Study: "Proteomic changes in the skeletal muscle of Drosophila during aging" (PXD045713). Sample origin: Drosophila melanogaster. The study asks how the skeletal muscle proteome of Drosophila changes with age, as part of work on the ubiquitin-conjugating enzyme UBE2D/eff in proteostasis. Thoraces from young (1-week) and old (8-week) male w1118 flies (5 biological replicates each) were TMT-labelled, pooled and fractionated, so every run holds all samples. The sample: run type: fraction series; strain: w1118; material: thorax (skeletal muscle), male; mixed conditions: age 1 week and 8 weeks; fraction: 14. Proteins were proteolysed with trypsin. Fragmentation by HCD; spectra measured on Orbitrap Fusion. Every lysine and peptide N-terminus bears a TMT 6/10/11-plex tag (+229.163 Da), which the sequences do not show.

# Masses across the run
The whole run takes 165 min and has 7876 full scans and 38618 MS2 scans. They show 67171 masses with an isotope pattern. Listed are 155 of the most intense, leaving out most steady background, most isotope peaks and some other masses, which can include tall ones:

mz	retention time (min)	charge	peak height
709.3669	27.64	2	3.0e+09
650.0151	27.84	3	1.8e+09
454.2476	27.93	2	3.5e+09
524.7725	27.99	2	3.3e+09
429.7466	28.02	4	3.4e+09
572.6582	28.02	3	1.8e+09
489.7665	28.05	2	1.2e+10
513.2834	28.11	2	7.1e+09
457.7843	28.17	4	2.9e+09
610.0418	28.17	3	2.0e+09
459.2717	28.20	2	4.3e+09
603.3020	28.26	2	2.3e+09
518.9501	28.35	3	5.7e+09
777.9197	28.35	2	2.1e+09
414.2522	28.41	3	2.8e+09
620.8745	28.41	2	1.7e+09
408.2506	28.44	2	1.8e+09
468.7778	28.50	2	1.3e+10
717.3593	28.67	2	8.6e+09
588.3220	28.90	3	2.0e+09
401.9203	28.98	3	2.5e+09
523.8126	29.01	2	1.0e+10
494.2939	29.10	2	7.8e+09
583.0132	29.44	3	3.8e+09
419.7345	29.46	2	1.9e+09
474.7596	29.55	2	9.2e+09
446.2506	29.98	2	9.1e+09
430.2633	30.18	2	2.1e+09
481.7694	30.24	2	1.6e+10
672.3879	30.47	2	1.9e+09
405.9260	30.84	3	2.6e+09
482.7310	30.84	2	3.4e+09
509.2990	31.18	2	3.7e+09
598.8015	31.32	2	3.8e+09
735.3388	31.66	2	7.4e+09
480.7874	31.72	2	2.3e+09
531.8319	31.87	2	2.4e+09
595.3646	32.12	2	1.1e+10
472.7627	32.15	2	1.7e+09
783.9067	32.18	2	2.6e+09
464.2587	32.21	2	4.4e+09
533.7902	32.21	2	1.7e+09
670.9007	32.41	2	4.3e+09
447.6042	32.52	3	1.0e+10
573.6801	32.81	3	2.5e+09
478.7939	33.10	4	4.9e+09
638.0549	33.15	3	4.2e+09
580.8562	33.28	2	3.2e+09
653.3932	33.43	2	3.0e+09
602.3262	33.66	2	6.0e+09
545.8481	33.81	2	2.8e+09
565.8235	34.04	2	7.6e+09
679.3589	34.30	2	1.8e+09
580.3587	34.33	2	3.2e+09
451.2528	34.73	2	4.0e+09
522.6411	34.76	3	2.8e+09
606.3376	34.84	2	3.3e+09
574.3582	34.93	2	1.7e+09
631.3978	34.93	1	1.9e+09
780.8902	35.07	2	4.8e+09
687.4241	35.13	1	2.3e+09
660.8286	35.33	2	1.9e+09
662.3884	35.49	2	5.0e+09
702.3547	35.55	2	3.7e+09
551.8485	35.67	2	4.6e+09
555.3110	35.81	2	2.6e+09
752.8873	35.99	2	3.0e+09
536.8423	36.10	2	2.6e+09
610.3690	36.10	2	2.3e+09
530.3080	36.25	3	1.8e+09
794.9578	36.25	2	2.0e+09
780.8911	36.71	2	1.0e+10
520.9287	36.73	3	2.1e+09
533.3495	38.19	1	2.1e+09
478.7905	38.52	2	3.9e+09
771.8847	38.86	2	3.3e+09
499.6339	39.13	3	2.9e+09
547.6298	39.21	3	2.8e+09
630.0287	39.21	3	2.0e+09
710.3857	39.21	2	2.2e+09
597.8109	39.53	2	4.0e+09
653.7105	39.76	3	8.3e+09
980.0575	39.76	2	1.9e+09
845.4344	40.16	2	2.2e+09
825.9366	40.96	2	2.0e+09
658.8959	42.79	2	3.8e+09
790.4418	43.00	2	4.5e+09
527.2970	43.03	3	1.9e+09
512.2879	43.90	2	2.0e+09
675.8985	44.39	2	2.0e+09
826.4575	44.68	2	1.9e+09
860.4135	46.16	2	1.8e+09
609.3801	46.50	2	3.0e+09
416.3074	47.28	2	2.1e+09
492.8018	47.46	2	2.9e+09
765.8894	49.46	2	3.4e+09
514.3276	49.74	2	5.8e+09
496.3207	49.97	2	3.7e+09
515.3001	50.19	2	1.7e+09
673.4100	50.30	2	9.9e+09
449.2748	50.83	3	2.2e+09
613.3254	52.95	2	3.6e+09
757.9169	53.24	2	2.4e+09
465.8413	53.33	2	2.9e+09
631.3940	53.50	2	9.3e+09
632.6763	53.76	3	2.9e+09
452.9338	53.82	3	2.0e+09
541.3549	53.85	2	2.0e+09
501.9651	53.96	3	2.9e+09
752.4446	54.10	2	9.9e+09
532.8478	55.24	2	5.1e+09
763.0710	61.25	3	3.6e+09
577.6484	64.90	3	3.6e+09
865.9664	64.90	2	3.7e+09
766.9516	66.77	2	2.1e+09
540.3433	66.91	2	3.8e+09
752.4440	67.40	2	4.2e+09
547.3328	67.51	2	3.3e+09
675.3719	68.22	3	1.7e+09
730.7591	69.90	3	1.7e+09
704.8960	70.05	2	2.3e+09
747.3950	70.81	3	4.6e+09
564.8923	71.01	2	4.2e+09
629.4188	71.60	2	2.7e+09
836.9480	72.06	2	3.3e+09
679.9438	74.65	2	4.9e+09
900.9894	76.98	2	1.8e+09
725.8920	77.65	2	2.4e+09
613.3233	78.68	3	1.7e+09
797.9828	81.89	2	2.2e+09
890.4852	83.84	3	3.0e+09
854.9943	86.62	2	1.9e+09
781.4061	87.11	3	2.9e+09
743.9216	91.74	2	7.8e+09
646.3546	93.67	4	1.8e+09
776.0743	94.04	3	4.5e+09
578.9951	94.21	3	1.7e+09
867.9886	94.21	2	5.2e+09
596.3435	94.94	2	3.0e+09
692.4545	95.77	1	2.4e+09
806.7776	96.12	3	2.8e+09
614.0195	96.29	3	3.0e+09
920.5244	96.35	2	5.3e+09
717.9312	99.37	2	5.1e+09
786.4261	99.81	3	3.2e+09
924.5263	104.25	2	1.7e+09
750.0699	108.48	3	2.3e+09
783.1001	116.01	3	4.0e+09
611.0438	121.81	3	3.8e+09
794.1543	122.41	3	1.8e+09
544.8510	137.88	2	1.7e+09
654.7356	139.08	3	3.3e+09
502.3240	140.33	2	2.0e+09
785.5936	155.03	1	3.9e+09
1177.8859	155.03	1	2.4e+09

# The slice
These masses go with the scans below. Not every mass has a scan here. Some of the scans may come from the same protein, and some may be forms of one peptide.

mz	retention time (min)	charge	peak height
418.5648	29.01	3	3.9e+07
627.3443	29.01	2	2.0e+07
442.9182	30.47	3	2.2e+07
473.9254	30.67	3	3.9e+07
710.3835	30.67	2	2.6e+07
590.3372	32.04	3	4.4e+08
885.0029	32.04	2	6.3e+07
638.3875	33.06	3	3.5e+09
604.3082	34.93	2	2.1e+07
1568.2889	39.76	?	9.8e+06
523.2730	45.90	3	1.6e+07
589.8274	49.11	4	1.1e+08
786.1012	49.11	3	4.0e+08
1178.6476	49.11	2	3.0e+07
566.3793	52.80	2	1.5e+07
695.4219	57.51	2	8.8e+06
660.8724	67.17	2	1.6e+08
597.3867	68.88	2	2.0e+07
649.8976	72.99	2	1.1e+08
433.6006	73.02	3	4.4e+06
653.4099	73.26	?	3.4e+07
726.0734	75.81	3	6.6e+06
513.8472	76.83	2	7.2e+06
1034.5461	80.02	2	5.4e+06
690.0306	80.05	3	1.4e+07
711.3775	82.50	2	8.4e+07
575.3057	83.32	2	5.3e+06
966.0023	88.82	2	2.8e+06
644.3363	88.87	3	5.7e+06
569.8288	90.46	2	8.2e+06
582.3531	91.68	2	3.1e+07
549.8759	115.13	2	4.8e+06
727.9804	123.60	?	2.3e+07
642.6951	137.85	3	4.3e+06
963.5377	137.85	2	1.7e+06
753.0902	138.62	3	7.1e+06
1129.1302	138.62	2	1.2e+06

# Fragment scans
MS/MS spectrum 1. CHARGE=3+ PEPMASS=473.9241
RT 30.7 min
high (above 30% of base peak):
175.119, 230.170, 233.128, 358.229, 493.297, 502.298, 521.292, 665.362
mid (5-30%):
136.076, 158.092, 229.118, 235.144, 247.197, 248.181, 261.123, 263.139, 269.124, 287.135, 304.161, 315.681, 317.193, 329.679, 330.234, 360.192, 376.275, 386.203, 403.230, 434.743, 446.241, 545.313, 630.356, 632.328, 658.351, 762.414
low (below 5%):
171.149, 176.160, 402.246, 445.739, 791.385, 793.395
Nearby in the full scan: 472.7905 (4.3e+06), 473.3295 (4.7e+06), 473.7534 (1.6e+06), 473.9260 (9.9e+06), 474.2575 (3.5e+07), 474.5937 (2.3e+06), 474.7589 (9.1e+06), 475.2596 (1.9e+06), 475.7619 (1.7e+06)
Potential peptides:
1. QYHPYVVER (confidence 0.99)
Protein: Phosphatidylinositol 5-phosphate 4-kinase, isoform A (PIP4K, Q8SXX1)
Fragment ions:
175.119: y1
304.161: y2
403.230: y3
502.298: y4
665.362: y5
762.414: y6
358.229: b1
521.292: b2
658.351: b3
329.679: b3(2+)
158.092: y1-17
287.135: y2-17
386.203: y3-17
330.234: a1
493.297: a2
630.356: a3
229.118: internal VE
233.128: internal PY-28
235.144: internal YV-28
261.123: internal PY
263.139: internal YV
360.192: internal PYV
136.076: immonium Y
230.170: cleaved tag

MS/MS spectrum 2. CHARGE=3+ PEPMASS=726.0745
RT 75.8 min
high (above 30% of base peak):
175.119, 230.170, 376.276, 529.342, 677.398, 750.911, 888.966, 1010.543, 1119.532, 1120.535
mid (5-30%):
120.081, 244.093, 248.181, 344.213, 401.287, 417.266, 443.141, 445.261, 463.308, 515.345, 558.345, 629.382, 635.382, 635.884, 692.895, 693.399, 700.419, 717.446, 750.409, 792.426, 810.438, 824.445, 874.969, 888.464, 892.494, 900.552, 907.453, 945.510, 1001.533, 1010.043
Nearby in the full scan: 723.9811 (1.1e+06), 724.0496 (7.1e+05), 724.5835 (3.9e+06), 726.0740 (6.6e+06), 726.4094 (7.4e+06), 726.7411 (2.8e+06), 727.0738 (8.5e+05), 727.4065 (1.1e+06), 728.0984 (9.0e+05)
Potential peptides:
1. NTIAAKPDDDFELLR (confidence 0.99)
Protein: Uncharacterized protein, isoform A (CG30347, A1Z7Q5)
Fragment ions:
175.119: y1
401.287: y3
677.398: y5
792.426: y6
907.453: y7
1119.532: y9
344.213: b1
445.261: b2
558.345: b3
629.382: b4
700.419: b5
529.342: b6(2+)
635.382: b8(2+)
692.895: b9(2+)
750.409: b10(2+)
888.464: b12(2+)
417.266: a2
443.141: internal PDDD
120.081: immonium F
230.170: cleaved tag
635.884: b8(2+) isotope
693.399: b9(2+) isotope
750.911: b10(2+) isotope
1120.535: y9 isotope

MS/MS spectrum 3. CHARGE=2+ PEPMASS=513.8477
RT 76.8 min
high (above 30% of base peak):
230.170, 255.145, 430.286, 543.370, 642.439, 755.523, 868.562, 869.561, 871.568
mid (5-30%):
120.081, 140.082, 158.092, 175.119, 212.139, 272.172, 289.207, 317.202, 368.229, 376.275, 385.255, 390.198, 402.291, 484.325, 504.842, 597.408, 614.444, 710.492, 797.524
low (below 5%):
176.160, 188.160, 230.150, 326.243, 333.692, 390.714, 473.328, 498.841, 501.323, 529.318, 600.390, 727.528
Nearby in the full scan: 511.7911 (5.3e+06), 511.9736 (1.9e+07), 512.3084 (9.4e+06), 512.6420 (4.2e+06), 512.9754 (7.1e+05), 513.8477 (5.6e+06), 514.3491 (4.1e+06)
Potential peptides:
1. SLLVLPR (confidence 0.99)
Protein: Nucleosome-remodeling factor subunit NURF301 (E(bx), Q9W0T1)
Fragment ions:
175.119: y1
272.172: y2
385.255: y3
484.325: y4
597.408: y5
710.492: y6
317.202: b1
430.286: b2
543.370: b3
642.439: b4
755.523: b5
158.092: y1-17
255.145: y2-17
368.229: y3-17
289.207: a1
402.291: a2
614.444: a4
727.528: a5
504.842: precursor-18(2+)
326.243: internal LLV
230.170: cleaved tag

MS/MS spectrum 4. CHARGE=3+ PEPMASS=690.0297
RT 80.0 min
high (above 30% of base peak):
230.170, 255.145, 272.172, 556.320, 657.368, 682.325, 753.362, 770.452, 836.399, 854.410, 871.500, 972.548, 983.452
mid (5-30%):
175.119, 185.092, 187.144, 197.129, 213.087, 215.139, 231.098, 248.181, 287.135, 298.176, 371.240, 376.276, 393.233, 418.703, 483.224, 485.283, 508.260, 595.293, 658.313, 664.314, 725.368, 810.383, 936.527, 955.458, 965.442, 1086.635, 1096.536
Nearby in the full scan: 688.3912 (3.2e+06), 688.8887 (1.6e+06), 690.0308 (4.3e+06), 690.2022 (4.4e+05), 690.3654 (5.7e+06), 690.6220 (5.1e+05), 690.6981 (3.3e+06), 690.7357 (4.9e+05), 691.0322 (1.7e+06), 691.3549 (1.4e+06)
Potential peptides:
1. YDSSATELTTLTANVPR (confidence 0.99)
Protein: Secretory 16, isoform I (Sec16, X2JEM2)
Fragment ions:
175.119: y1
272.172: y2
371.240: y3
485.283: y4
556.320: y5
657.368: y6
770.452: y7
871.500: y8
972.548: y9
393.233: b1
508.260: b2
595.293: b3
682.325: b4
753.362: b5
854.410: b6
983.452: b7
1096.536: b8
255.145: y2-17
664.314: b4-18
836.399: b6-18
965.442: b7-18
725.368: a5
955.458: a7
187.144: internal LT-28
197.129: internal VP
213.087: internal TE-18
215.139: internal LT
231.098: internal TE
287.135: internal TAN
230.170: cleaved tag

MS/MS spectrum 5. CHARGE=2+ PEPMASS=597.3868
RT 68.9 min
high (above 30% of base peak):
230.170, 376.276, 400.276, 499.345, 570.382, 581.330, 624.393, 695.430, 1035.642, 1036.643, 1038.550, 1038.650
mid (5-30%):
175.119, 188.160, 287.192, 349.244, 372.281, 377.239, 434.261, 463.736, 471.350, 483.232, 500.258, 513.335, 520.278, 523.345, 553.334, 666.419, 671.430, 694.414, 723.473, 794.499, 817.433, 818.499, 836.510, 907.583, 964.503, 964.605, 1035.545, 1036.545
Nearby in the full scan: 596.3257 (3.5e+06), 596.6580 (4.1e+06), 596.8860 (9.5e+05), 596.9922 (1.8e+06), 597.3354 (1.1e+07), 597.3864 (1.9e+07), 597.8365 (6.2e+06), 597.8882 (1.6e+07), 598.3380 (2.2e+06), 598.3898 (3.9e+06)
Potential peptides:
1. GLVATFK (confidence 0.99)
Protein: GTP:AMP phosphotransferase, mitochondrial (Ak3, Q9VGU6)
Fragment ions:
376.276: y1
523.345: y2
624.393: y3
695.430: y4
794.499: y5
907.583: y6
287.192: b1
400.276: b2
499.345: b3
570.382: b4
671.430: b5
818.499: b6
372.281: a2
471.350: a3
230.170: cleaved tag
Apparently also in the isolation window: FGFIPNGGR/2 at m/z 597.34, with y1 175.119, b2 434.261, y5 500.258, b3 581.330, b4 694.414, y8 817.433

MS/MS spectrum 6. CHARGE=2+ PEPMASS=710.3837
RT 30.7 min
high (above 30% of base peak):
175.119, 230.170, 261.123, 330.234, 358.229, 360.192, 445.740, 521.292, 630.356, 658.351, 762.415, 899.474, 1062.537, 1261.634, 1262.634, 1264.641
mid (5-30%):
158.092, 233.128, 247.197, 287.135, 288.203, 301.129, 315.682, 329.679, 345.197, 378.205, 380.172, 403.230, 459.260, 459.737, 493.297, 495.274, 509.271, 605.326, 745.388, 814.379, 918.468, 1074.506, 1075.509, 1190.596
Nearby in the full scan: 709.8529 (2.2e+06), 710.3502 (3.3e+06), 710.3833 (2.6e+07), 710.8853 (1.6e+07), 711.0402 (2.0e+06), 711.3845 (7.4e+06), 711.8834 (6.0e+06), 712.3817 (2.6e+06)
Same neutral mass as scan 1, in a different charge state and at about the same time. Recurring here: that scan's b1, b2, b3, y1, y3 and y6.
Potential peptides:
1. QYHPYVVER (confidence 0.99)
Protein: Phosphatidylinositol 5-phosphate 4-kinase, isoform A (PIP4K, Q8SXX1)
Fragment ions:
175.119: y1
403.230: y3
762.415: y6
899.474: y7
1062.537: y8
358.229: b1
521.292: b2
658.351: b3
378.205: b4(2+)
918.468: b5
459.737: b5(2+)
509.271: b6(2+)
158.092: y1-17
287.135: y2-17
745.388: y6-17
330.234: a1
493.297: a2
630.356: a3
233.128: internal PY-28
261.123: internal PY
301.129: internal YH
360.192: internal PYV
459.260: internal PYVV
230.170: cleaved tag

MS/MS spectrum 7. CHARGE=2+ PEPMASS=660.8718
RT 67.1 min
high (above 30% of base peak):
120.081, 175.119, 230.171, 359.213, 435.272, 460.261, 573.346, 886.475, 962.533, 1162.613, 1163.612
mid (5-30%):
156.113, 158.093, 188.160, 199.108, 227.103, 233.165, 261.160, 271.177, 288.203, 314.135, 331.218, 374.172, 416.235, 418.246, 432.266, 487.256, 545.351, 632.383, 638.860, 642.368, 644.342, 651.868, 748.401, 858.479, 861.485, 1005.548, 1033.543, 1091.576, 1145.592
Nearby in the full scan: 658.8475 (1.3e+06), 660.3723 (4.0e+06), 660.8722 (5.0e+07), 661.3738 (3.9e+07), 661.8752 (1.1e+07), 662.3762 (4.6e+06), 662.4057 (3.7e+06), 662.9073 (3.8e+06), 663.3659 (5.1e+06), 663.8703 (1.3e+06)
Potential peptides:
1. ETLSPEFLR (confidence 0.99)
Protein: GM08326p (GstE8, Q8T8R2)
Fragment ions:
175.119: y1
288.203: y2
435.272: y3
748.401: y6
861.485: y7
962.533: y8
359.213: b1
460.261: b2
573.346: b3
886.475: b6
1033.543: b7
158.093: y1-17
271.177: y2-17
418.246: y3-17
644.342: y5-17
642.368: b4-18
331.218: a1
432.266: a2
545.351: a3
858.479: a6
1005.548: a7
651.868: precursor-18(2+)
199.108: internal PE-28
227.103: internal PE
233.165: internal FL-28
261.160: internal FL
314.135: internal SPE
374.172: internal PEF
487.256: internal PEFL
120.081: immonium F
230.171: cleaved tag

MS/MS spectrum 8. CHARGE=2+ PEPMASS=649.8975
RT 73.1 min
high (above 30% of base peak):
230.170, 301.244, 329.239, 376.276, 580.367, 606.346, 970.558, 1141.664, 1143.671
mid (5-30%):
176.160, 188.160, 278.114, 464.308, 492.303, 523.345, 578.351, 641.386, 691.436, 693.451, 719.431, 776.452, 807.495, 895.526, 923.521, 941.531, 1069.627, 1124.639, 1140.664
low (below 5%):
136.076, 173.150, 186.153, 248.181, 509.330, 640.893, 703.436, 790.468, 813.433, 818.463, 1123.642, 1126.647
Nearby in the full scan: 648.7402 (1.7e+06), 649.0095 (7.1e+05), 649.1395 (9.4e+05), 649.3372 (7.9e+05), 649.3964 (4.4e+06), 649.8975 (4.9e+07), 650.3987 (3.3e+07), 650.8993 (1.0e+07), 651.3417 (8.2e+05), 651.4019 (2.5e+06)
Potential peptides:
1. VYNIGFK (confidence 0.99)
Protein: GTP:AMP phosphotransferase, mitochondrial (Ak3, Q9VGU6)
Fragment ions:
376.276: y1
523.345: y2
580.367: y3
693.451: y4
807.495: y5
970.558: y6
329.239: b1
492.303: b2
606.346: b3
719.431: b4
776.452: b5
923.521: b6
790.468: y5-17
301.244: a1
464.308: a2
578.351: a3
691.436: a4
895.526: a6
640.893: precursor-18(2+)
641.386: precursor-17(2+)
278.114: internal YN
136.076: immonium Y
230.170: cleaved tag

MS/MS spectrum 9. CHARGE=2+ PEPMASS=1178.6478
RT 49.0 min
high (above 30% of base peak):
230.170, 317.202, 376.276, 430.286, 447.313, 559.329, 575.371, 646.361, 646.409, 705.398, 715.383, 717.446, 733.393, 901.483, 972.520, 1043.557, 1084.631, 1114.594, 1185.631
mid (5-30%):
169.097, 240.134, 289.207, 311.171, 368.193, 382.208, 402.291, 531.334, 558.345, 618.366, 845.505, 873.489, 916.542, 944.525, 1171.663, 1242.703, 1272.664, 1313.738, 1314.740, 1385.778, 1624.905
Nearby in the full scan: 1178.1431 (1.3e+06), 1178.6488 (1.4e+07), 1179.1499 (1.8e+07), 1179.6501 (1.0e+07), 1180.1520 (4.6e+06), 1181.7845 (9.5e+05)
Potential peptides:
1. SIESSPAAAAASPAAQAAQAK (confidence 0.99)
Protein: Protein bangles and beads (bnb, P29746)
Fragment ions:
376.276: y1
447.313: y2
575.371: y3
646.409: y4
717.446: y5
845.505: y6
916.542: y7
1084.631: y9
1171.663: y10
1242.703: y11
1313.738: y12
317.202: b1
430.286: b2
559.329: b3
646.361: b4
733.393: b5
901.483: b7
972.520: b8
1043.557: b9
1114.594: b10
1185.631: b11
1272.664: b12
558.345: y3-17
715.383: b5-18
289.207: a1
402.291: a2
531.334: a3
618.366: a4
705.398: a5
873.489: a7
944.525: a8
169.097: internal PA
240.134: internal PAA
311.171: internal PAAA
368.193: internal PAAQ
382.208: internal PAAAA
230.170: cleaved tag
1314.740: y12 isotope

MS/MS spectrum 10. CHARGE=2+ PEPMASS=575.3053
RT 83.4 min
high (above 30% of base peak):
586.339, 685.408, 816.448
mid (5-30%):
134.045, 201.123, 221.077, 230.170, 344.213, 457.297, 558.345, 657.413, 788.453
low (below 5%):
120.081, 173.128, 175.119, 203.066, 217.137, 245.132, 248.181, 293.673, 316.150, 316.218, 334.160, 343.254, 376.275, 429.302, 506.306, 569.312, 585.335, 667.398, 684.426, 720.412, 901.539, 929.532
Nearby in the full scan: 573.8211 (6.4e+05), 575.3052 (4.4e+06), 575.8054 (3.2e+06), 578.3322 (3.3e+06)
Potential peptides:
1. NLEVMLSD (confidence 0.98)
Protein: Uncharacterized protein, isoform B (Dmel\CG2121, B7YZU1)
Fragment ions:
134.045: y1
221.077: y2
334.160: y3
344.213: b1
457.297: b2
586.339: b3
685.408: b4
816.448: b5
929.532: b6
203.066: y2-18
316.150: y3-18
569.312: b3-17
667.398: b4-18
316.218: a1
429.302: a2
558.345: a3
657.413: a4
788.453: a5
901.539: a6
173.128: internal LS-28
201.123: internal LS
217.137: internal ML-28
245.132: internal ML
230.170: cleaved tag

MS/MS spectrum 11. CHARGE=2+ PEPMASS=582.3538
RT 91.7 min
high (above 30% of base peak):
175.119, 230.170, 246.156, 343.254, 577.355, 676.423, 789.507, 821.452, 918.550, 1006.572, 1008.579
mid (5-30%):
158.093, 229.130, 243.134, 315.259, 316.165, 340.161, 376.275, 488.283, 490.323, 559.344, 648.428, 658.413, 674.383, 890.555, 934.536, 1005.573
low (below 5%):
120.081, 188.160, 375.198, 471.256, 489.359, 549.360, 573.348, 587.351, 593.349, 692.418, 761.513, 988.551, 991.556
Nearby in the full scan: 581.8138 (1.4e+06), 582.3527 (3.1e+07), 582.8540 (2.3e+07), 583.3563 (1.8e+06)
Potential peptides:
1. IFSVLEAR (confidence 0.99)
Protein: histidine--tRNA ligase (HisRS, Q8IQX8)
Fragment ions:
175.119: y1
246.156: y2
375.198: y3
488.283: y4
587.351: y5
674.383: y6
821.452: y7
343.254: b1
490.323: b2
577.355: b3
676.423: b4
789.507: b5
918.550: b6
158.093: y1-17
229.130: y2-17
471.256: y4-17
559.344: b3-18
658.413: b4-18
315.259: a1
549.360: a3
648.428: a4
761.513: a5
890.555: a6
573.348: precursor-18(2+)
243.134: internal LE
120.081: immonium F
230.170: cleaved tag

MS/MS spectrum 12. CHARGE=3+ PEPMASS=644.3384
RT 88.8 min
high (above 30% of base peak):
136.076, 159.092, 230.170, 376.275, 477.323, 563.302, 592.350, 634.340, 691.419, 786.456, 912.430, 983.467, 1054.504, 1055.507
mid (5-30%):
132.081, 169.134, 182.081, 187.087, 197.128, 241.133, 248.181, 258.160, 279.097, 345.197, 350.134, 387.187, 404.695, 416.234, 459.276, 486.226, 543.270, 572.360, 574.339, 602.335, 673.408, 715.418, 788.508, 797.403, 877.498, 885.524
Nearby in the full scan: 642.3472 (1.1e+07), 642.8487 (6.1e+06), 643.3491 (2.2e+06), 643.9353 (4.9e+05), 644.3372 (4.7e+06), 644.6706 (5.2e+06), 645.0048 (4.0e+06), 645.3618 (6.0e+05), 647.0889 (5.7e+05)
Potential peptides:
1. DAFAYDAAWVDTK (confidence 0.99)
Protein: COP9 signalosome complex subunit 1b (CSN1b, Q9VVU5)
Fragment ions:
376.275: y1
477.323: y2
592.350: y3
691.419: y4
877.498: y5
345.197: b1
416.234: b2
563.302: b3
634.340: b4
797.403: b5
912.430: b6
983.467: b7
1054.504: b8
574.339: y3-18
673.408: y4-18
279.097: internal YD
350.134: internal AYD
136.076: immonium Y
159.092: immonium W
230.170: cleaved tag
1055.507: b8 isotope

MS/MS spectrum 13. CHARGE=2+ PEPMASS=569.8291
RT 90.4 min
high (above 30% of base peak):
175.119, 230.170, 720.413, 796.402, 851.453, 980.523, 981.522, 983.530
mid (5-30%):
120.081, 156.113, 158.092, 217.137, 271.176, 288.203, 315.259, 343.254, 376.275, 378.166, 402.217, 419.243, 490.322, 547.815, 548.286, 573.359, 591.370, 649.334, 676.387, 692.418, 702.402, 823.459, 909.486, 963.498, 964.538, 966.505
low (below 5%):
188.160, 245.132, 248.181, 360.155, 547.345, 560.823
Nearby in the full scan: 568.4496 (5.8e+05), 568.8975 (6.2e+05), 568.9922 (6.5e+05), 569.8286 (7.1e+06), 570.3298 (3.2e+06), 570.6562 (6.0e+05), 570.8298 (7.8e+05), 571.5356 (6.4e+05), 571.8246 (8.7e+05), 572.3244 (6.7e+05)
Potential peptides:
1. LFTEMLR (confidence 0.99)
Protein: Uncharacterized protein, isoform D (CG14308, Q9VE69)
Fragment ions:
175.119: y1
288.203: y2
419.243: y3
548.286: y4
649.334: y5
796.402: y6
343.254: b1
490.322: b2
591.370: b3
720.413: b4
851.453: b5
964.538: b6
158.092: y1-17
271.176: y2-17
402.217: y3-17
573.359: b3-18
702.402: b4-18
315.259: a1
692.418: a4
823.459: a5
560.823: precursor-18(2+)
217.137: internal ML-28
245.132: internal ML
360.155: internal FTE-18
378.166: internal FTE
120.081: immonium F
230.170: cleaved tag

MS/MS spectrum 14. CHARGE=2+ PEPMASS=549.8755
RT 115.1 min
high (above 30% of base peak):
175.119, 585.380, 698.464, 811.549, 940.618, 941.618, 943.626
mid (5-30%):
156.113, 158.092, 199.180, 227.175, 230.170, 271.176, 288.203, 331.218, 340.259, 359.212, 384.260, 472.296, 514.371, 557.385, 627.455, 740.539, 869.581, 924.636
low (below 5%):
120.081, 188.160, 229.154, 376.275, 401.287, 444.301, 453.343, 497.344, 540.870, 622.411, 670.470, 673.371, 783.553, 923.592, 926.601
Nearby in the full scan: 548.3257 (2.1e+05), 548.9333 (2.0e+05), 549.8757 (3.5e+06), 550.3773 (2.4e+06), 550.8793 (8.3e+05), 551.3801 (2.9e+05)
Potential peptides:
1. ELLLLLR (confidence 0.70)
2. ELILILR (confidence 0.15)
3. ELIILLR (confidence 0.15)
Leucine and isoleucine cannot be told apart here.
Protein: Nucleosome-remodeling factor subunit NURF301 (E(bx), Q9W0T1) (or a close relative)
Fragment ions (best match):
175.119: y1
288.203: y2
401.287: y3
514.371: y4
627.455: y5
740.539: y6
359.212: b1
472.296: b2
585.380: b3
698.464: b4
811.549: b5
924.636: b6
158.092: y1-17
271.176: y2-17
384.260: y3-17
497.344: y4-17
331.218: a1
444.301: a2
557.385: a3
670.470: a4
783.553: a5
540.870: precursor-18(2+)
199.180: internal LL-28
227.175: internal LL
340.259: internal LLL
453.343: internal LLLL
230.170: cleaved tag

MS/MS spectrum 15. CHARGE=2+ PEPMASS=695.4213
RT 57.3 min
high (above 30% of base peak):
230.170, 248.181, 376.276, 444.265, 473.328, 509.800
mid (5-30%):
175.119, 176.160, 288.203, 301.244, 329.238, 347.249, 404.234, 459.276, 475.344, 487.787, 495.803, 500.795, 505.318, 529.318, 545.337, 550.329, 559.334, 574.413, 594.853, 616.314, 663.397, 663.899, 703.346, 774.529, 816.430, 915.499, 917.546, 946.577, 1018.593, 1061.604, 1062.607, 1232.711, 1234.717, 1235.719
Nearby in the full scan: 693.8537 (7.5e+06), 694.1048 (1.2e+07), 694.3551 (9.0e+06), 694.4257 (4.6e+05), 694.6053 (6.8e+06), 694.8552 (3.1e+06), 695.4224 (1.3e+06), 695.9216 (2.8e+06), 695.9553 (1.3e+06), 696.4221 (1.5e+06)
Potential peptides:
1. VDGDSLVVK (confidence 0.99)
Protein: Phenylalanine--tRNA ligase beta subunit (beta-PheRS, Q9VCA5)
Fragment ions:
376.276: y1
475.344: y2
574.413: y3
774.529: y5
946.577: y7
1061.604: y8
329.238: b1
444.265: b2
616.314: b4
703.346: b5
816.430: b6
915.499: b7
301.244: a1
230.170: cleaved tag
1062.607: y8 isotope

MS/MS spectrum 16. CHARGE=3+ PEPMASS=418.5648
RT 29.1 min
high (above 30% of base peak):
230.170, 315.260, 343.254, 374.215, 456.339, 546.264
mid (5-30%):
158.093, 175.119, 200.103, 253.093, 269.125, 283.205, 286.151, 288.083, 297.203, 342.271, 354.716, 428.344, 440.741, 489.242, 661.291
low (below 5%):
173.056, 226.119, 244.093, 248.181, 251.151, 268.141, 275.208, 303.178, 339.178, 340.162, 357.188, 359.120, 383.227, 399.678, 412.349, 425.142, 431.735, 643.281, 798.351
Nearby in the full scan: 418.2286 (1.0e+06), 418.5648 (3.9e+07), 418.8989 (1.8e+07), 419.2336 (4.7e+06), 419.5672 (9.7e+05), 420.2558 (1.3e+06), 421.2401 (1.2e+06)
Potential peptides:
1. ILHDGDAQR (confidence 0.99)
Protein: Cytochrome b5-related protein (Dmel\CG17928, Q9VJI1)
Fragment ions:
175.119: y1
303.178: y2
374.215: y3
489.242: y4
546.264: y5
661.291: y6
798.351: y7
399.678: y7(2+)
343.254: b1
456.339: b2
297.203: b3(2+)
354.716: b4(2+)
383.227: b5(2+)
440.741: b6(2+)
158.093: y1-17
286.151: y2-17
357.188: y3-17
643.281: y6-18
431.735: b6-18(2+)
315.260: a1
428.344: a2
173.056: internal DG
200.103: internal AQ
244.093: internal GDA
251.151: internal LH
253.093: internal HD
288.083: internal DGD
359.120: internal DGDA
425.142: internal HDGD
230.170: cleaved tag

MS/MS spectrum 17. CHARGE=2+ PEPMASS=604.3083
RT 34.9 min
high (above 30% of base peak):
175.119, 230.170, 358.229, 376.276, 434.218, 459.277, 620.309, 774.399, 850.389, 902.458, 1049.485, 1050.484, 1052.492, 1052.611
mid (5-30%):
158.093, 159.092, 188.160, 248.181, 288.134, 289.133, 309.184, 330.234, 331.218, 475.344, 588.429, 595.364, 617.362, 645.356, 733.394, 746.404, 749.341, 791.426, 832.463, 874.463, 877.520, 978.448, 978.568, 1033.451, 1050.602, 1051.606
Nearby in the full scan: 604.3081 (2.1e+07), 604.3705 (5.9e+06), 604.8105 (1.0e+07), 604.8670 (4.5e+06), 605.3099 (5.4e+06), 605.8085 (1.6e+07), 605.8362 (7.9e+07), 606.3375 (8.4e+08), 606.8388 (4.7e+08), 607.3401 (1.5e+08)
Potential peptides:
1. QTWEQMR (confidence 0.99)
Protein: Glycerate kinase (Glyctk, Q9VQC4)
Fragment ions:
175.119: y1
434.218: y3
749.341: y5
850.389: y6
358.229: b1
459.277: b2
645.356: b3
774.399: b4
902.458: b5
158.093: y1-17
289.133: y2-17
330.234: a1
617.362: a3
746.404: a4
874.463: a5
159.092: immonium W
230.170: cleaved tag

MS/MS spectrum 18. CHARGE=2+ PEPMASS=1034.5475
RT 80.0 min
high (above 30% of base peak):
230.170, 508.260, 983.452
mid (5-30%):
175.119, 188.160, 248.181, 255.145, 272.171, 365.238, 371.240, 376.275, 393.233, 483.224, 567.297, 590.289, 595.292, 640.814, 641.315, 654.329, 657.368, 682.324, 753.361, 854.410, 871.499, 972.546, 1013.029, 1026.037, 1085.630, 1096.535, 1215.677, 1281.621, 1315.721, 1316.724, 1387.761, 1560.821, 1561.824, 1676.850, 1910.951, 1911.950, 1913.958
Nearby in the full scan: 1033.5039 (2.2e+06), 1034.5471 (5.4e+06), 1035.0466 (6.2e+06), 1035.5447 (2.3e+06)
Same neutral mass as scan 4, in a different charge state and at about the same time. The peaks in common include that scan's b7, b8, y1, y2, y3, y6, y8 and y9.
Potential peptides:
1. YDSSATELTTLTANVPR (confidence 0.90)
Protein: Secretory 16, isoform I (Sec16, X2JEM2)
Fragment ions:
175.119: y1
272.171: y2
371.240: y3
657.368: y6
871.499: y8
972.546: y9
1085.630: y10
1315.721: y12
1560.821: y15
393.233: b1
508.260: b2
595.292: b3
682.324: b4
753.361: b5
854.410: b6
983.452: b7
1096.535: b8
255.145: y2-17
365.238: a1
567.297: a3
654.329: a4
230.170: cleaved tag
1316.724: y12 isotope
1561.824: y15 isotope

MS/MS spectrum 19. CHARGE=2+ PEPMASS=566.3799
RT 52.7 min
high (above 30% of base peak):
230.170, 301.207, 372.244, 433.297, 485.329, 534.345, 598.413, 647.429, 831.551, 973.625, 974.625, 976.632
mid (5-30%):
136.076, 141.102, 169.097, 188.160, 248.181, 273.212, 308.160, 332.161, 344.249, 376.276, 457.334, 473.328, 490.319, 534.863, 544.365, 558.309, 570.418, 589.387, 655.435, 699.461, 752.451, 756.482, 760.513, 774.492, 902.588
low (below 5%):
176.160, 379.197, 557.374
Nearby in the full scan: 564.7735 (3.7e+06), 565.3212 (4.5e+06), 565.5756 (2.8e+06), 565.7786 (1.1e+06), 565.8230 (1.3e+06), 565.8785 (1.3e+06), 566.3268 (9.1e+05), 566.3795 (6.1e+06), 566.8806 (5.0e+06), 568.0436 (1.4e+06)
Potential peptides:
1. AALLTGK (confidence 0.99)
Protein: Uncharacterized protein, isoform B (Dmel\CG7408, Q9VVM1)
Fragment ions:
376.276: y1
433.297: y2
534.345: y3
647.429: y4
760.513: y5
831.551: y6
301.207: b1
372.244: b2
485.329: b3
598.413: b4
699.461: b5
756.482: b6
273.212: a1
344.249: a2
457.334: a3
570.418: a4
557.374: precursor-18(2+)
230.170: cleaved tag

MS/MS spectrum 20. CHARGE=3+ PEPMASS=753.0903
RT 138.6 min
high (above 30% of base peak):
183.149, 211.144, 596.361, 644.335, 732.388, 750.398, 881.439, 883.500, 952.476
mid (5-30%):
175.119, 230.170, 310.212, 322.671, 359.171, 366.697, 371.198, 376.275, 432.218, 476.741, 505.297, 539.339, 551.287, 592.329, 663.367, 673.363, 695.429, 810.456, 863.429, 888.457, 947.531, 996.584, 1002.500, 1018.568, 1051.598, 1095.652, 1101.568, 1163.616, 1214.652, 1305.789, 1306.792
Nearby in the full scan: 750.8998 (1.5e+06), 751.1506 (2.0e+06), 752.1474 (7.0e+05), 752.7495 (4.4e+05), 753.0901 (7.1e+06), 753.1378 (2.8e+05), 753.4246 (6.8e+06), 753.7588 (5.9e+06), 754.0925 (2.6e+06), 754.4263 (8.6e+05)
Potential peptides:
1. FGASASMAPLVLPIVQGVDR (confidence 0.99)
Protein: asparaginase (CG-6428, Q9W4N6)
Fragment ions:
175.119: y1
673.363: y6
883.500: y8
996.584: y9
1095.652: y10
1305.789: y12
505.297: b3
592.329: b4
663.367: b5
750.398: b6
881.439: b7
952.476: b8
596.361: y11-17(2+)
732.388: b6-18
863.429: b7-18
183.149: internal PL-28
211.144: internal PL
310.212: internal PLV
230.170: cleaved tag
1306.792: y12 isotope

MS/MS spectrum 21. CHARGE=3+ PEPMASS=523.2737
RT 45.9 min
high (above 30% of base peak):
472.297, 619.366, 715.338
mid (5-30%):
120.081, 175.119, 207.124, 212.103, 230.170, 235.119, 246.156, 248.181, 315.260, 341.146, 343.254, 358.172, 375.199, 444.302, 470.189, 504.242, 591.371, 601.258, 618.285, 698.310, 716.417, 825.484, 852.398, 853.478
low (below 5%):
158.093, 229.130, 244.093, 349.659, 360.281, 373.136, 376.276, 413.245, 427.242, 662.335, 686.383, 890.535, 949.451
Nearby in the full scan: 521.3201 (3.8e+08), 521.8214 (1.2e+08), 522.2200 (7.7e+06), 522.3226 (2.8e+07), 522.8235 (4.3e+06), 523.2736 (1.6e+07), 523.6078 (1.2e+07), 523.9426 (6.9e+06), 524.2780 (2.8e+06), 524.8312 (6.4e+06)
Potential peptides:
1. IEFPHPNEEAR (confidence 0.99)
Protein: Tat-binding protein-1 (Rpt5, Q9XZC3)
Fragment ions:
175.119: y1
246.156: y2
375.199: y3
504.242: y4
618.285: y5
715.338: y6
358.172: y6(2+)
852.398: y7
949.451: y8
343.254: b1
472.297: b2
619.366: b3
716.417: b4
853.478: b5
427.242: b5(2+)
158.093: y1-17
229.130: y2-17
601.258: y5-17
698.310: y6-17
349.659: y6-17(2+)
315.260: a1
444.302: a2
591.371: a3
825.484: a5
207.124: internal PH-28
212.103: internal PN
235.119: internal PH
244.093: internal NE
341.146: internal PNE
373.136: internal NEE
470.189: internal PNEE
120.081: immonium F
230.170: cleaved tag

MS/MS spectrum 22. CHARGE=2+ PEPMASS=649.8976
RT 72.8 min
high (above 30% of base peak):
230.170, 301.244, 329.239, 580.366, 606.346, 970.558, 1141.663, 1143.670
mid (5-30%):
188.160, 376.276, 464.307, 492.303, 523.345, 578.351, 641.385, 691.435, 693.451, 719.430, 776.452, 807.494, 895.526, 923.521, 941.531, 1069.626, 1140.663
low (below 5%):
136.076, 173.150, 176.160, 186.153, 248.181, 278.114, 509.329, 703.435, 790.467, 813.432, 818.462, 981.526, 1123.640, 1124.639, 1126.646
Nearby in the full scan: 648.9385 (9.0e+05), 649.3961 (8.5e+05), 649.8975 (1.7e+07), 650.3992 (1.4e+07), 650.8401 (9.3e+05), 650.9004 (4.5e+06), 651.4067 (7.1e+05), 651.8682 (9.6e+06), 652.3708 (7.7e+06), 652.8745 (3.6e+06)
The same precursor as scan 8 and at about the same time. The peaks in common include scan 8's b5, b6, y1, y2, y3, y4, y5 and y6.
Potential peptides:
1. VYNIGFK (confidence 0.99)
Protein: GTP:AMP phosphotransferase, mitochondrial (Ak3, Q9VGU6)
Fragment ions:
376.276: y1
523.345: y2
580.366: y3
693.451: y4
807.494: y5
970.558: y6
329.239: b1
492.303: b2
606.346: b3
719.430: b4
776.452: b5
923.521: b6
790.467: y5-17
301.244: a1
464.307: a2
578.351: a3
691.435: a4
895.526: a6
641.385: precursor-17(2+)
278.114: internal YN
136.076: immonium Y
230.170: cleaved tag

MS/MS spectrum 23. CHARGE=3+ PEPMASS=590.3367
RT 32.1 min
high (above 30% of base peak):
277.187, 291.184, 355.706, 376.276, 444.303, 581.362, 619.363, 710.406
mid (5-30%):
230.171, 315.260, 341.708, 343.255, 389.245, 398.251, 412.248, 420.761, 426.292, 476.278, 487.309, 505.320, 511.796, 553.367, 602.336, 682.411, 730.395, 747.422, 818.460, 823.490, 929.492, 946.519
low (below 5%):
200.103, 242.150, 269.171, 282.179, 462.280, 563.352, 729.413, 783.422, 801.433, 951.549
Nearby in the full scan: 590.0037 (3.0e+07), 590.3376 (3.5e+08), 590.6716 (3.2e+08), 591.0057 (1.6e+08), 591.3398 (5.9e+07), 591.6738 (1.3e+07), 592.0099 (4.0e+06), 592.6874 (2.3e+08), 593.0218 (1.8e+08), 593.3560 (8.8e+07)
Potential peptides:
1. ITHEIQAQNEK (confidence 0.99)
Protein: Tat-binding protein-1 (Rpt5, Q9XZC3)
Fragment ions:
376.276: y1
505.320: y2
619.363: y3
747.422: y4
818.460: y5
946.519: y6
343.255: b1
444.303: b2
581.362: b3
291.184: b3(2+)
710.406: b4
355.706: b4(2+)
823.490: b5
412.248: b5(2+)
951.549: b6
476.278: b6(2+)
511.796: b7(2+)
487.309: y2-18
602.336: y3-17
729.413: y4-18
730.395: y4-17
801.433: y5-17
929.492: y6-17
426.292: b2-18
563.352: b3-18
282.179: b3-18(2+)
315.260: a1
553.367: a3
682.411: a4
200.103: internal QA
242.150: internal IQ
230.171: cleaved tag

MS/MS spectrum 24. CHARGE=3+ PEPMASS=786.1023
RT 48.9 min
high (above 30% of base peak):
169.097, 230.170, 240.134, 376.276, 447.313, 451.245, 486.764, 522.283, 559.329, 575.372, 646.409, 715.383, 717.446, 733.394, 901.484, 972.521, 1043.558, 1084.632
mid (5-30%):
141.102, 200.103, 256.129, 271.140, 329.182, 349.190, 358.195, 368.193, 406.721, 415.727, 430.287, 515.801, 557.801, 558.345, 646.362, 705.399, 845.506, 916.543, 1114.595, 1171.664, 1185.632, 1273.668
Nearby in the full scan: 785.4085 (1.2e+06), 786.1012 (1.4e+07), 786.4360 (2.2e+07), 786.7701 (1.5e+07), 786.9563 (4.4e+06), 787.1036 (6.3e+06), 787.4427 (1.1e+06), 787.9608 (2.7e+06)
Same neutral mass as scan 9, at another charge and at about the same time. Recurring here: scan 9's y2, y3, y4, y5, y6, y7, y9 and y10.
Potential peptides:
1. SIESSPAAAAASPAAQAAQAK (confidence 0.99)
Protein: Protein bangles and beads (bnb, P29746)
Fragment ions:
376.276: y1
447.313: y2
575.372: y3
646.409: y4
717.446: y5
845.506: y6
916.543: y7
1084.632: y9
1171.664: y10
430.287: b2
559.329: b3
646.362: b4
733.394: b5
901.484: b7
972.521: b8
1043.558: b9
1114.595: b10
1185.632: b11
558.345: y3-17
715.383: b5-18
705.399: a5
141.102: internal PA-28
169.097: internal PA
200.103: internal AQ
240.134: internal PAA
256.129: internal SPA
271.140: internal AAQ
368.193: internal PAAQ
230.170: cleaved tag

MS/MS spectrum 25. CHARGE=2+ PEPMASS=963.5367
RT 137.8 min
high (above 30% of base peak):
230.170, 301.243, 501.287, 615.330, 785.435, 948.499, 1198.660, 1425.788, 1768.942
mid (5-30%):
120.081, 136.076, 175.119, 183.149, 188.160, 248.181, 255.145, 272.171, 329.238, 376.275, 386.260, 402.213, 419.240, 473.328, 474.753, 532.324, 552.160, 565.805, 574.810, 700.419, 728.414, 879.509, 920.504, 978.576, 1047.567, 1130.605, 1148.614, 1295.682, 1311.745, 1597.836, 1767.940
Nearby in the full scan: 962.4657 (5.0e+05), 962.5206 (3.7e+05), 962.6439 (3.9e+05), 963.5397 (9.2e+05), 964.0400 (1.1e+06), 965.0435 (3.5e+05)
Potential peptides:
1. VGDNIGYVTFVLFPR (confidence 0.99)
Protein: Actin-related protein 2/3 complex subunit 2 (Arpc2, Q9VIM5)
Fragment ions:
175.119: y1
272.171: y2
419.240: y3
532.324: y4
879.509: y7
978.576: y8
1198.660: y10
1311.745: y11
1425.788: y12
1597.836: y14
329.238: b1
386.260: b2
501.287: b3
615.330: b4
728.414: b5
785.435: b6
948.499: b7
1047.567: b8
1148.614: b9
1295.682: b10
255.145: y2-17
402.213: y3-17
1130.605: b9-18
301.243: a1
700.419: a5
920.504: a7
120.081: immonium F
136.076: immonium Y
230.170: cleaved tag

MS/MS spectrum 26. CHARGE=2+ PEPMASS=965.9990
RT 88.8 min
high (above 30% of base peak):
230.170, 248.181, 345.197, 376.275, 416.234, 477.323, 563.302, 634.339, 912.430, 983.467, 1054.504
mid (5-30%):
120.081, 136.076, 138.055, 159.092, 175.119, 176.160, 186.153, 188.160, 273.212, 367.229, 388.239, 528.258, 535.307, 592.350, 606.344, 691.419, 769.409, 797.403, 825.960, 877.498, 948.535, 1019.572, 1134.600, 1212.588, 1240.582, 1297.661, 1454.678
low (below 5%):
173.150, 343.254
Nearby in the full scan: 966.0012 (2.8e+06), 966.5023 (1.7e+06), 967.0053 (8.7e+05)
Same neutral mass as scan 12, in a different charge state and at about the same time. Recurring here: scan 12's b6, b7, b8, y1, y2, y3, y4 and y5.
Potential peptides:
1. DAFAYDAAWVDTK (confidence 0.99)
Protein: COP9 signalosome complex subunit 1b (CSN1b, Q9VVU5)
Fragment ions:
376.275: y1
477.323: y2
592.350: y3
691.419: y4
877.498: y5
948.535: y6
1019.572: y7
1134.600: y8
1297.661: y9
345.197: b1
416.234: b2
563.302: b3
634.339: b4
797.403: b5
912.430: b6
983.467: b7
1054.504: b8
1240.582: b9
1454.678: b11
388.239: a2
535.307: a3
606.344: a4
769.409: a5
1212.588: a9
120.081: immonium F
136.076: immonium Y
159.092: immonium W
230.170: cleaved tag

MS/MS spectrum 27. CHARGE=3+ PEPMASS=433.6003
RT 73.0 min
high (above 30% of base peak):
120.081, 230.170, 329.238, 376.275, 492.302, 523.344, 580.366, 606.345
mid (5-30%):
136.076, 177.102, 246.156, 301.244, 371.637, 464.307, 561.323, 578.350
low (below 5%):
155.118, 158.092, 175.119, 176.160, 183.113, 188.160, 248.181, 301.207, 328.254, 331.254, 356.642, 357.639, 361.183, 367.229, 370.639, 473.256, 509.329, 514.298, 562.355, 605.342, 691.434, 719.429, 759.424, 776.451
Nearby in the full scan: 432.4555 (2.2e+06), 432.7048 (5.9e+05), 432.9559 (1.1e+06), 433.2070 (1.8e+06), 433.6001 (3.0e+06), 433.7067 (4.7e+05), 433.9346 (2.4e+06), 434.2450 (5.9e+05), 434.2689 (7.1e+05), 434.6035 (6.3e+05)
Same neutral mass as scan 8, at another charge and at about the same time. The peaks in common include that scan's b1, b2, b3, b4, b5, y1, y2 and y3.
Potential peptides:
1. VYNIGFK (confidence 0.99)
Protein: GTP:AMP phosphotransferase, mitochondrial (Ak3, Q9VGU6)
Fragment ions:
376.275: y1
523.344: y2
580.366: y3
329.238: b1
492.302: b2
606.345: b3
719.429: b4
776.451: b5
562.355: y3-18
759.424: b5-17
301.244: a1
464.307: a2
578.350: a3
691.434: a4
120.081: immonium F
136.076: immonium Y
230.170: cleaved tag

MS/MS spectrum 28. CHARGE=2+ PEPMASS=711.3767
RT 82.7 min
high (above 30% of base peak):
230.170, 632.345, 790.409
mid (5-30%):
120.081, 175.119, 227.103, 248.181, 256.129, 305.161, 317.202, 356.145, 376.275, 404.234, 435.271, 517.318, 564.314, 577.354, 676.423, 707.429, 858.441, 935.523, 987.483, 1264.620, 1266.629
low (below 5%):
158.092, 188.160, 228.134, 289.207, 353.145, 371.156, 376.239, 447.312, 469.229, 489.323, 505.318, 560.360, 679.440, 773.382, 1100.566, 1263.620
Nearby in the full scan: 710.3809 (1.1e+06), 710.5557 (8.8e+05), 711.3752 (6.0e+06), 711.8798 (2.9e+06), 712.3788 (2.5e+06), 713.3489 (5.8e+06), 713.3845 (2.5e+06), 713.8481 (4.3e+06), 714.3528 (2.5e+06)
Potential peptides:
1. SSIDPEELFR (confidence 0.99)
Protein: DnaJ homolog l(2)tid, mitochondrial (l(2)tid, Q27237)
Fragment ions:
175.119: y1
435.271: y3
564.314: y4
790.409: y6
317.202: b1
404.234: b2
517.318: b3
632.345: b4
858.441: b6
987.483: b7
1100.566: b8
158.092: y1-17
305.161: y2-17
773.382: y6-17
289.207: a1
376.239: a2
489.323: a3
227.103: internal PE
356.145: internal PEE
469.229: internal PEEL
120.081: immonium F
230.170: cleaved tag

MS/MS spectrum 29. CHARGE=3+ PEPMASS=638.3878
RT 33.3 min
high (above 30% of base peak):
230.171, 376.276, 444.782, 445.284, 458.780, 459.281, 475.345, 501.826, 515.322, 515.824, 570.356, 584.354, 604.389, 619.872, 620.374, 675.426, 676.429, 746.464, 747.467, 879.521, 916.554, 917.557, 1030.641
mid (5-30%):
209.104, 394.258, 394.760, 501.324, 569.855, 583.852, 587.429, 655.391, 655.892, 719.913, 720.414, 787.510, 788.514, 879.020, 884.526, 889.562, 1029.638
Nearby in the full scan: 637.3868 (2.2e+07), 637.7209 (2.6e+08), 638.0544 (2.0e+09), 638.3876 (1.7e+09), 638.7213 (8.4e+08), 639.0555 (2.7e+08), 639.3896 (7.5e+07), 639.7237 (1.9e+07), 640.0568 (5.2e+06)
Potential peptides:
1. KAEELHAAEVK selected as M+1 (confidence 0.90)
Protein: Myosin heavy chain, muscle (Mhc, P05661)
Fragment ions:
376.276: y1
475.345: y2
604.389: y3
675.426: y4
746.464: y5
587.429: b1
787.510: b3
394.258: b3(2+)
916.554: b4
458.780: b4(2+)
1029.638: b5
515.322: b5(2+)
583.852: b6(2+)
230.171: cleaved tag
394.760: b3(2+) isotope
459.281: b4(2+) isotope
515.824: b5(2+) isotope
584.354: b6(2+) isotope
676.429: y4 isotope
747.467: y5 isotope
788.514: b3 isotope
917.557: b4 isotope
1030.641: b5 isotope

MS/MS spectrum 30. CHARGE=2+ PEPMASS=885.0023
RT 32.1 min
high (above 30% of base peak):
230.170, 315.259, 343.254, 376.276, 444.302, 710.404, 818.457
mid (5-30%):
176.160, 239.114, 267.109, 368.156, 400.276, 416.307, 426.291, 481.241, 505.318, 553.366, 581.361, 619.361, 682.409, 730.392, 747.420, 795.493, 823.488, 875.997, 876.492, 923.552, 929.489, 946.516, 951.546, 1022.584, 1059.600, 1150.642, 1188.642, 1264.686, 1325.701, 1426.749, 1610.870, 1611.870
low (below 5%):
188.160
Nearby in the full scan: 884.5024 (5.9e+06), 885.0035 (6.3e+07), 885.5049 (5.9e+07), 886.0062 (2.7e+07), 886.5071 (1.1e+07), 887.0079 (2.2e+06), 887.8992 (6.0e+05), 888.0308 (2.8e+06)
Same neutral mass as scan 23, in a different charge state and at about the same time. The peaks in common include that scan's b5, b6, y1, y2, y3, y4, y5 and y6.
Potential peptides:
1. ITHEIQAQNEK (confidence 0.99)
Protein: Tat-binding protein-1 (Rpt5, Q9XZC3)
Fragment ions:
376.276: y1
505.318: y2
619.361: y3
747.420: y4
818.457: y5
946.516: y6
1059.600: y7
1188.642: y8
1325.701: y9
1426.749: y10
343.254: b1
444.302: b2
581.361: b3
710.404: b4
823.488: b5
951.546: b6
1022.584: b7
1150.642: b8
1264.686: b9
730.392: y4-17
929.489: y6-17
426.291: b2-18
315.259: a1
416.307: a2
553.366: a3
682.409: a4
795.493: a5
923.552: a6
875.997: precursor-18(2+)
876.492: precursor-17(2+)
239.114: internal TH
267.109: internal HE
368.156: internal THE
481.241: internal THEI
230.170: cleaved tag

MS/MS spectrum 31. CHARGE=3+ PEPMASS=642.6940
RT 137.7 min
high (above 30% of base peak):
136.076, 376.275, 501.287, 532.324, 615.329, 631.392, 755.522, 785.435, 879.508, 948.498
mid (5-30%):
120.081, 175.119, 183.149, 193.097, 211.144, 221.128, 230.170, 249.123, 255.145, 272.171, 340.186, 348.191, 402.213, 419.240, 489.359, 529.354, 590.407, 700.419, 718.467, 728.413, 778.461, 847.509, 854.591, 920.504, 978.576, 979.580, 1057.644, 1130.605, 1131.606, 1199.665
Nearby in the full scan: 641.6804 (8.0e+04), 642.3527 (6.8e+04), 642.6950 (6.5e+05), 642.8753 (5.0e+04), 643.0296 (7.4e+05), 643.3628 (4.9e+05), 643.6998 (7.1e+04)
Same neutral mass as scan 25, at another charge and at about the same time. The peaks in common include that scan's b6, b7, y1, y2, y3, y4, y7 and y8.
Potential peptides:
1. VGDNIGYVTFVLFPR (confidence 0.99)
Protein: Actin-related protein 2/3 complex subunit 2 (Arpc2, Q9VIM5)
Fragment ions:
175.119: y1
272.171: y2
419.240: y3
532.324: y4
631.392: y5
778.461: y6
879.508: y7
978.576: y8
501.287: b3
615.329: b4
728.413: b5
785.435: b6
948.498: b7
255.145: y2-17
402.213: y3-17
1130.605: b9-18
700.419: a5
920.504: a7
221.128: internal TF-28
249.123: internal TF
348.191: internal VTF
120.081: immonium F
136.076: immonium Y
230.170: cleaved tag
979.580: y8 isotope
1131.606: b9-18 isotope

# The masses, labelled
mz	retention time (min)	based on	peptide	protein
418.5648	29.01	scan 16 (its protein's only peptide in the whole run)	ILHDGDAQR	Cytochrome b5-related protein (Q9VJI1) (rests on one peptide)
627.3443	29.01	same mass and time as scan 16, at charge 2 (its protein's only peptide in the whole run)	ILHDGDAQR	Cytochrome b5-related protein (Q9VJI1) (rests on one peptide)
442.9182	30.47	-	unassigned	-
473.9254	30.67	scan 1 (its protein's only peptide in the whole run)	QYHPYVVER	PIP4K (rests on one peptide)
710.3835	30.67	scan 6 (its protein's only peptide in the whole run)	QYHPYVVER	PIP4K (rests on one peptide)
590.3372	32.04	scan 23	ITHEIQAQNEK	Rpt5
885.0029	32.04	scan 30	ITHEIQAQNEK	Rpt5
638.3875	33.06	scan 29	KAEELHAAEVK selected as M+1	Mhc
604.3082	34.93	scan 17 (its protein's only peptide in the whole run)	QTWEQMR	Glyctk (rests on one peptide)
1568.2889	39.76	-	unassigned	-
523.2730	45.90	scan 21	IEFPHPNEEAR	Rpt5
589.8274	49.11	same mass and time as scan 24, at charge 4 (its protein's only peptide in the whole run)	SIESSPAAAAASPAAQAAQAK	bnb (rests on one peptide)
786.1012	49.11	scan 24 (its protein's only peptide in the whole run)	SIESSPAAAAASPAAQAAQAK	bnb (rests on one peptide)
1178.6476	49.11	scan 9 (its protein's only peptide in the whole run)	SIESSPAAAAASPAAQAAQAK	bnb (rests on one peptide)
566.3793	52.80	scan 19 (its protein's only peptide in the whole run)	AALLTGK	Uncharacterized protein, isoform B (Q9VVM1) (rests on one peptide)
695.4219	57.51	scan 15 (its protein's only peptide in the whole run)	VDGDSLVVK	beta-PheRS (rests on one peptide)
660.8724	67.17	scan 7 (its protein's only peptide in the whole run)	ETLSPEFLR	GstE8 (rests on one peptide)
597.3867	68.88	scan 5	GLVATFK	Ak3
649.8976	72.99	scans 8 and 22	VYNIGFK	Ak3
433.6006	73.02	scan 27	VYNIGFK	Ak3
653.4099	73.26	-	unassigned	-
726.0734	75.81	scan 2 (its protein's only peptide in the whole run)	NTIAAKPDDDFELLR	Uncharacterized protein, isoform A (A1Z7Q5) (rests on one peptide)
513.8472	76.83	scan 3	SLLVLPR	E(bx)
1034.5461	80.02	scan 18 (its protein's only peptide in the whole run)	YDSSATELTTLTANVPR	Sec16 (rests on one peptide)
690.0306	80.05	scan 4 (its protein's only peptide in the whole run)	YDSSATELTTLTANVPR	Sec16 (rests on one peptide)
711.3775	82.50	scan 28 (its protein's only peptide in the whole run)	SSIDPEELFR	l(2)tid (rests on one peptide)
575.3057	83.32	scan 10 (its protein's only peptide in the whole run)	NLEVMLSD	Uncharacterized protein, isoform B (B7YZU1) (rests on one peptide)
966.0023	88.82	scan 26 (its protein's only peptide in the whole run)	DAFAYDAAWVDTK	CSN1b (rests on one peptide)
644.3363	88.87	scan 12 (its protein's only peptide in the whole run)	DAFAYDAAWVDTK	CSN1b (rests on one peptide)
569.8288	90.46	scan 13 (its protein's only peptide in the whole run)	LFTEMLR	Uncharacterized protein, isoform D (Q9VE69) (rests on one peptide)
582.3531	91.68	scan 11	IFSVLEAR	HisRS
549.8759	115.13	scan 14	ELLLLLR (I or L uncertain)	E(bx) (or a close relative)
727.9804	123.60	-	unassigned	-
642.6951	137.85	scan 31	VGDNIGYVTFVLFPR	Arpc2
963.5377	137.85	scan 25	VGDNIGYVTFVLFPR	Arpc2
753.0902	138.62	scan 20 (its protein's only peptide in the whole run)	FGASASMAPLVLPIVQGVDR	asparaginase (Q9W4N6) (rests on one peptide)
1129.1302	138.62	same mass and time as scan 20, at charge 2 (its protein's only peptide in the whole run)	FGASASMAPLVLPIVQGVDR	asparaginase (Q9W4N6) (rests on one peptide)

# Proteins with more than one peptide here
- Scans 3 and 14: 2 peptides of Nucleosome-remodeling factor subunit NURF301 (E(bx), Q9W0T1). These scans cover residues 988-994 and 1269-1275 of its 2669 residues. 1 of the peptides could also come from a close relative.
- Scans 5, 8, 22 and 27: 2 peptides of GTP:AMP phosphotransferase, mitochondrial (Ak3, Q9VGU6). These scans cover residues 135-141 and 189-195 of its 216 residues.
- Scans 21, 23 and 30: 2 peptides of Tat-binding protein-1 (Rpt5, Q9XZC3). These scans cover residues 55-65 and 344-354 of its 431 residues.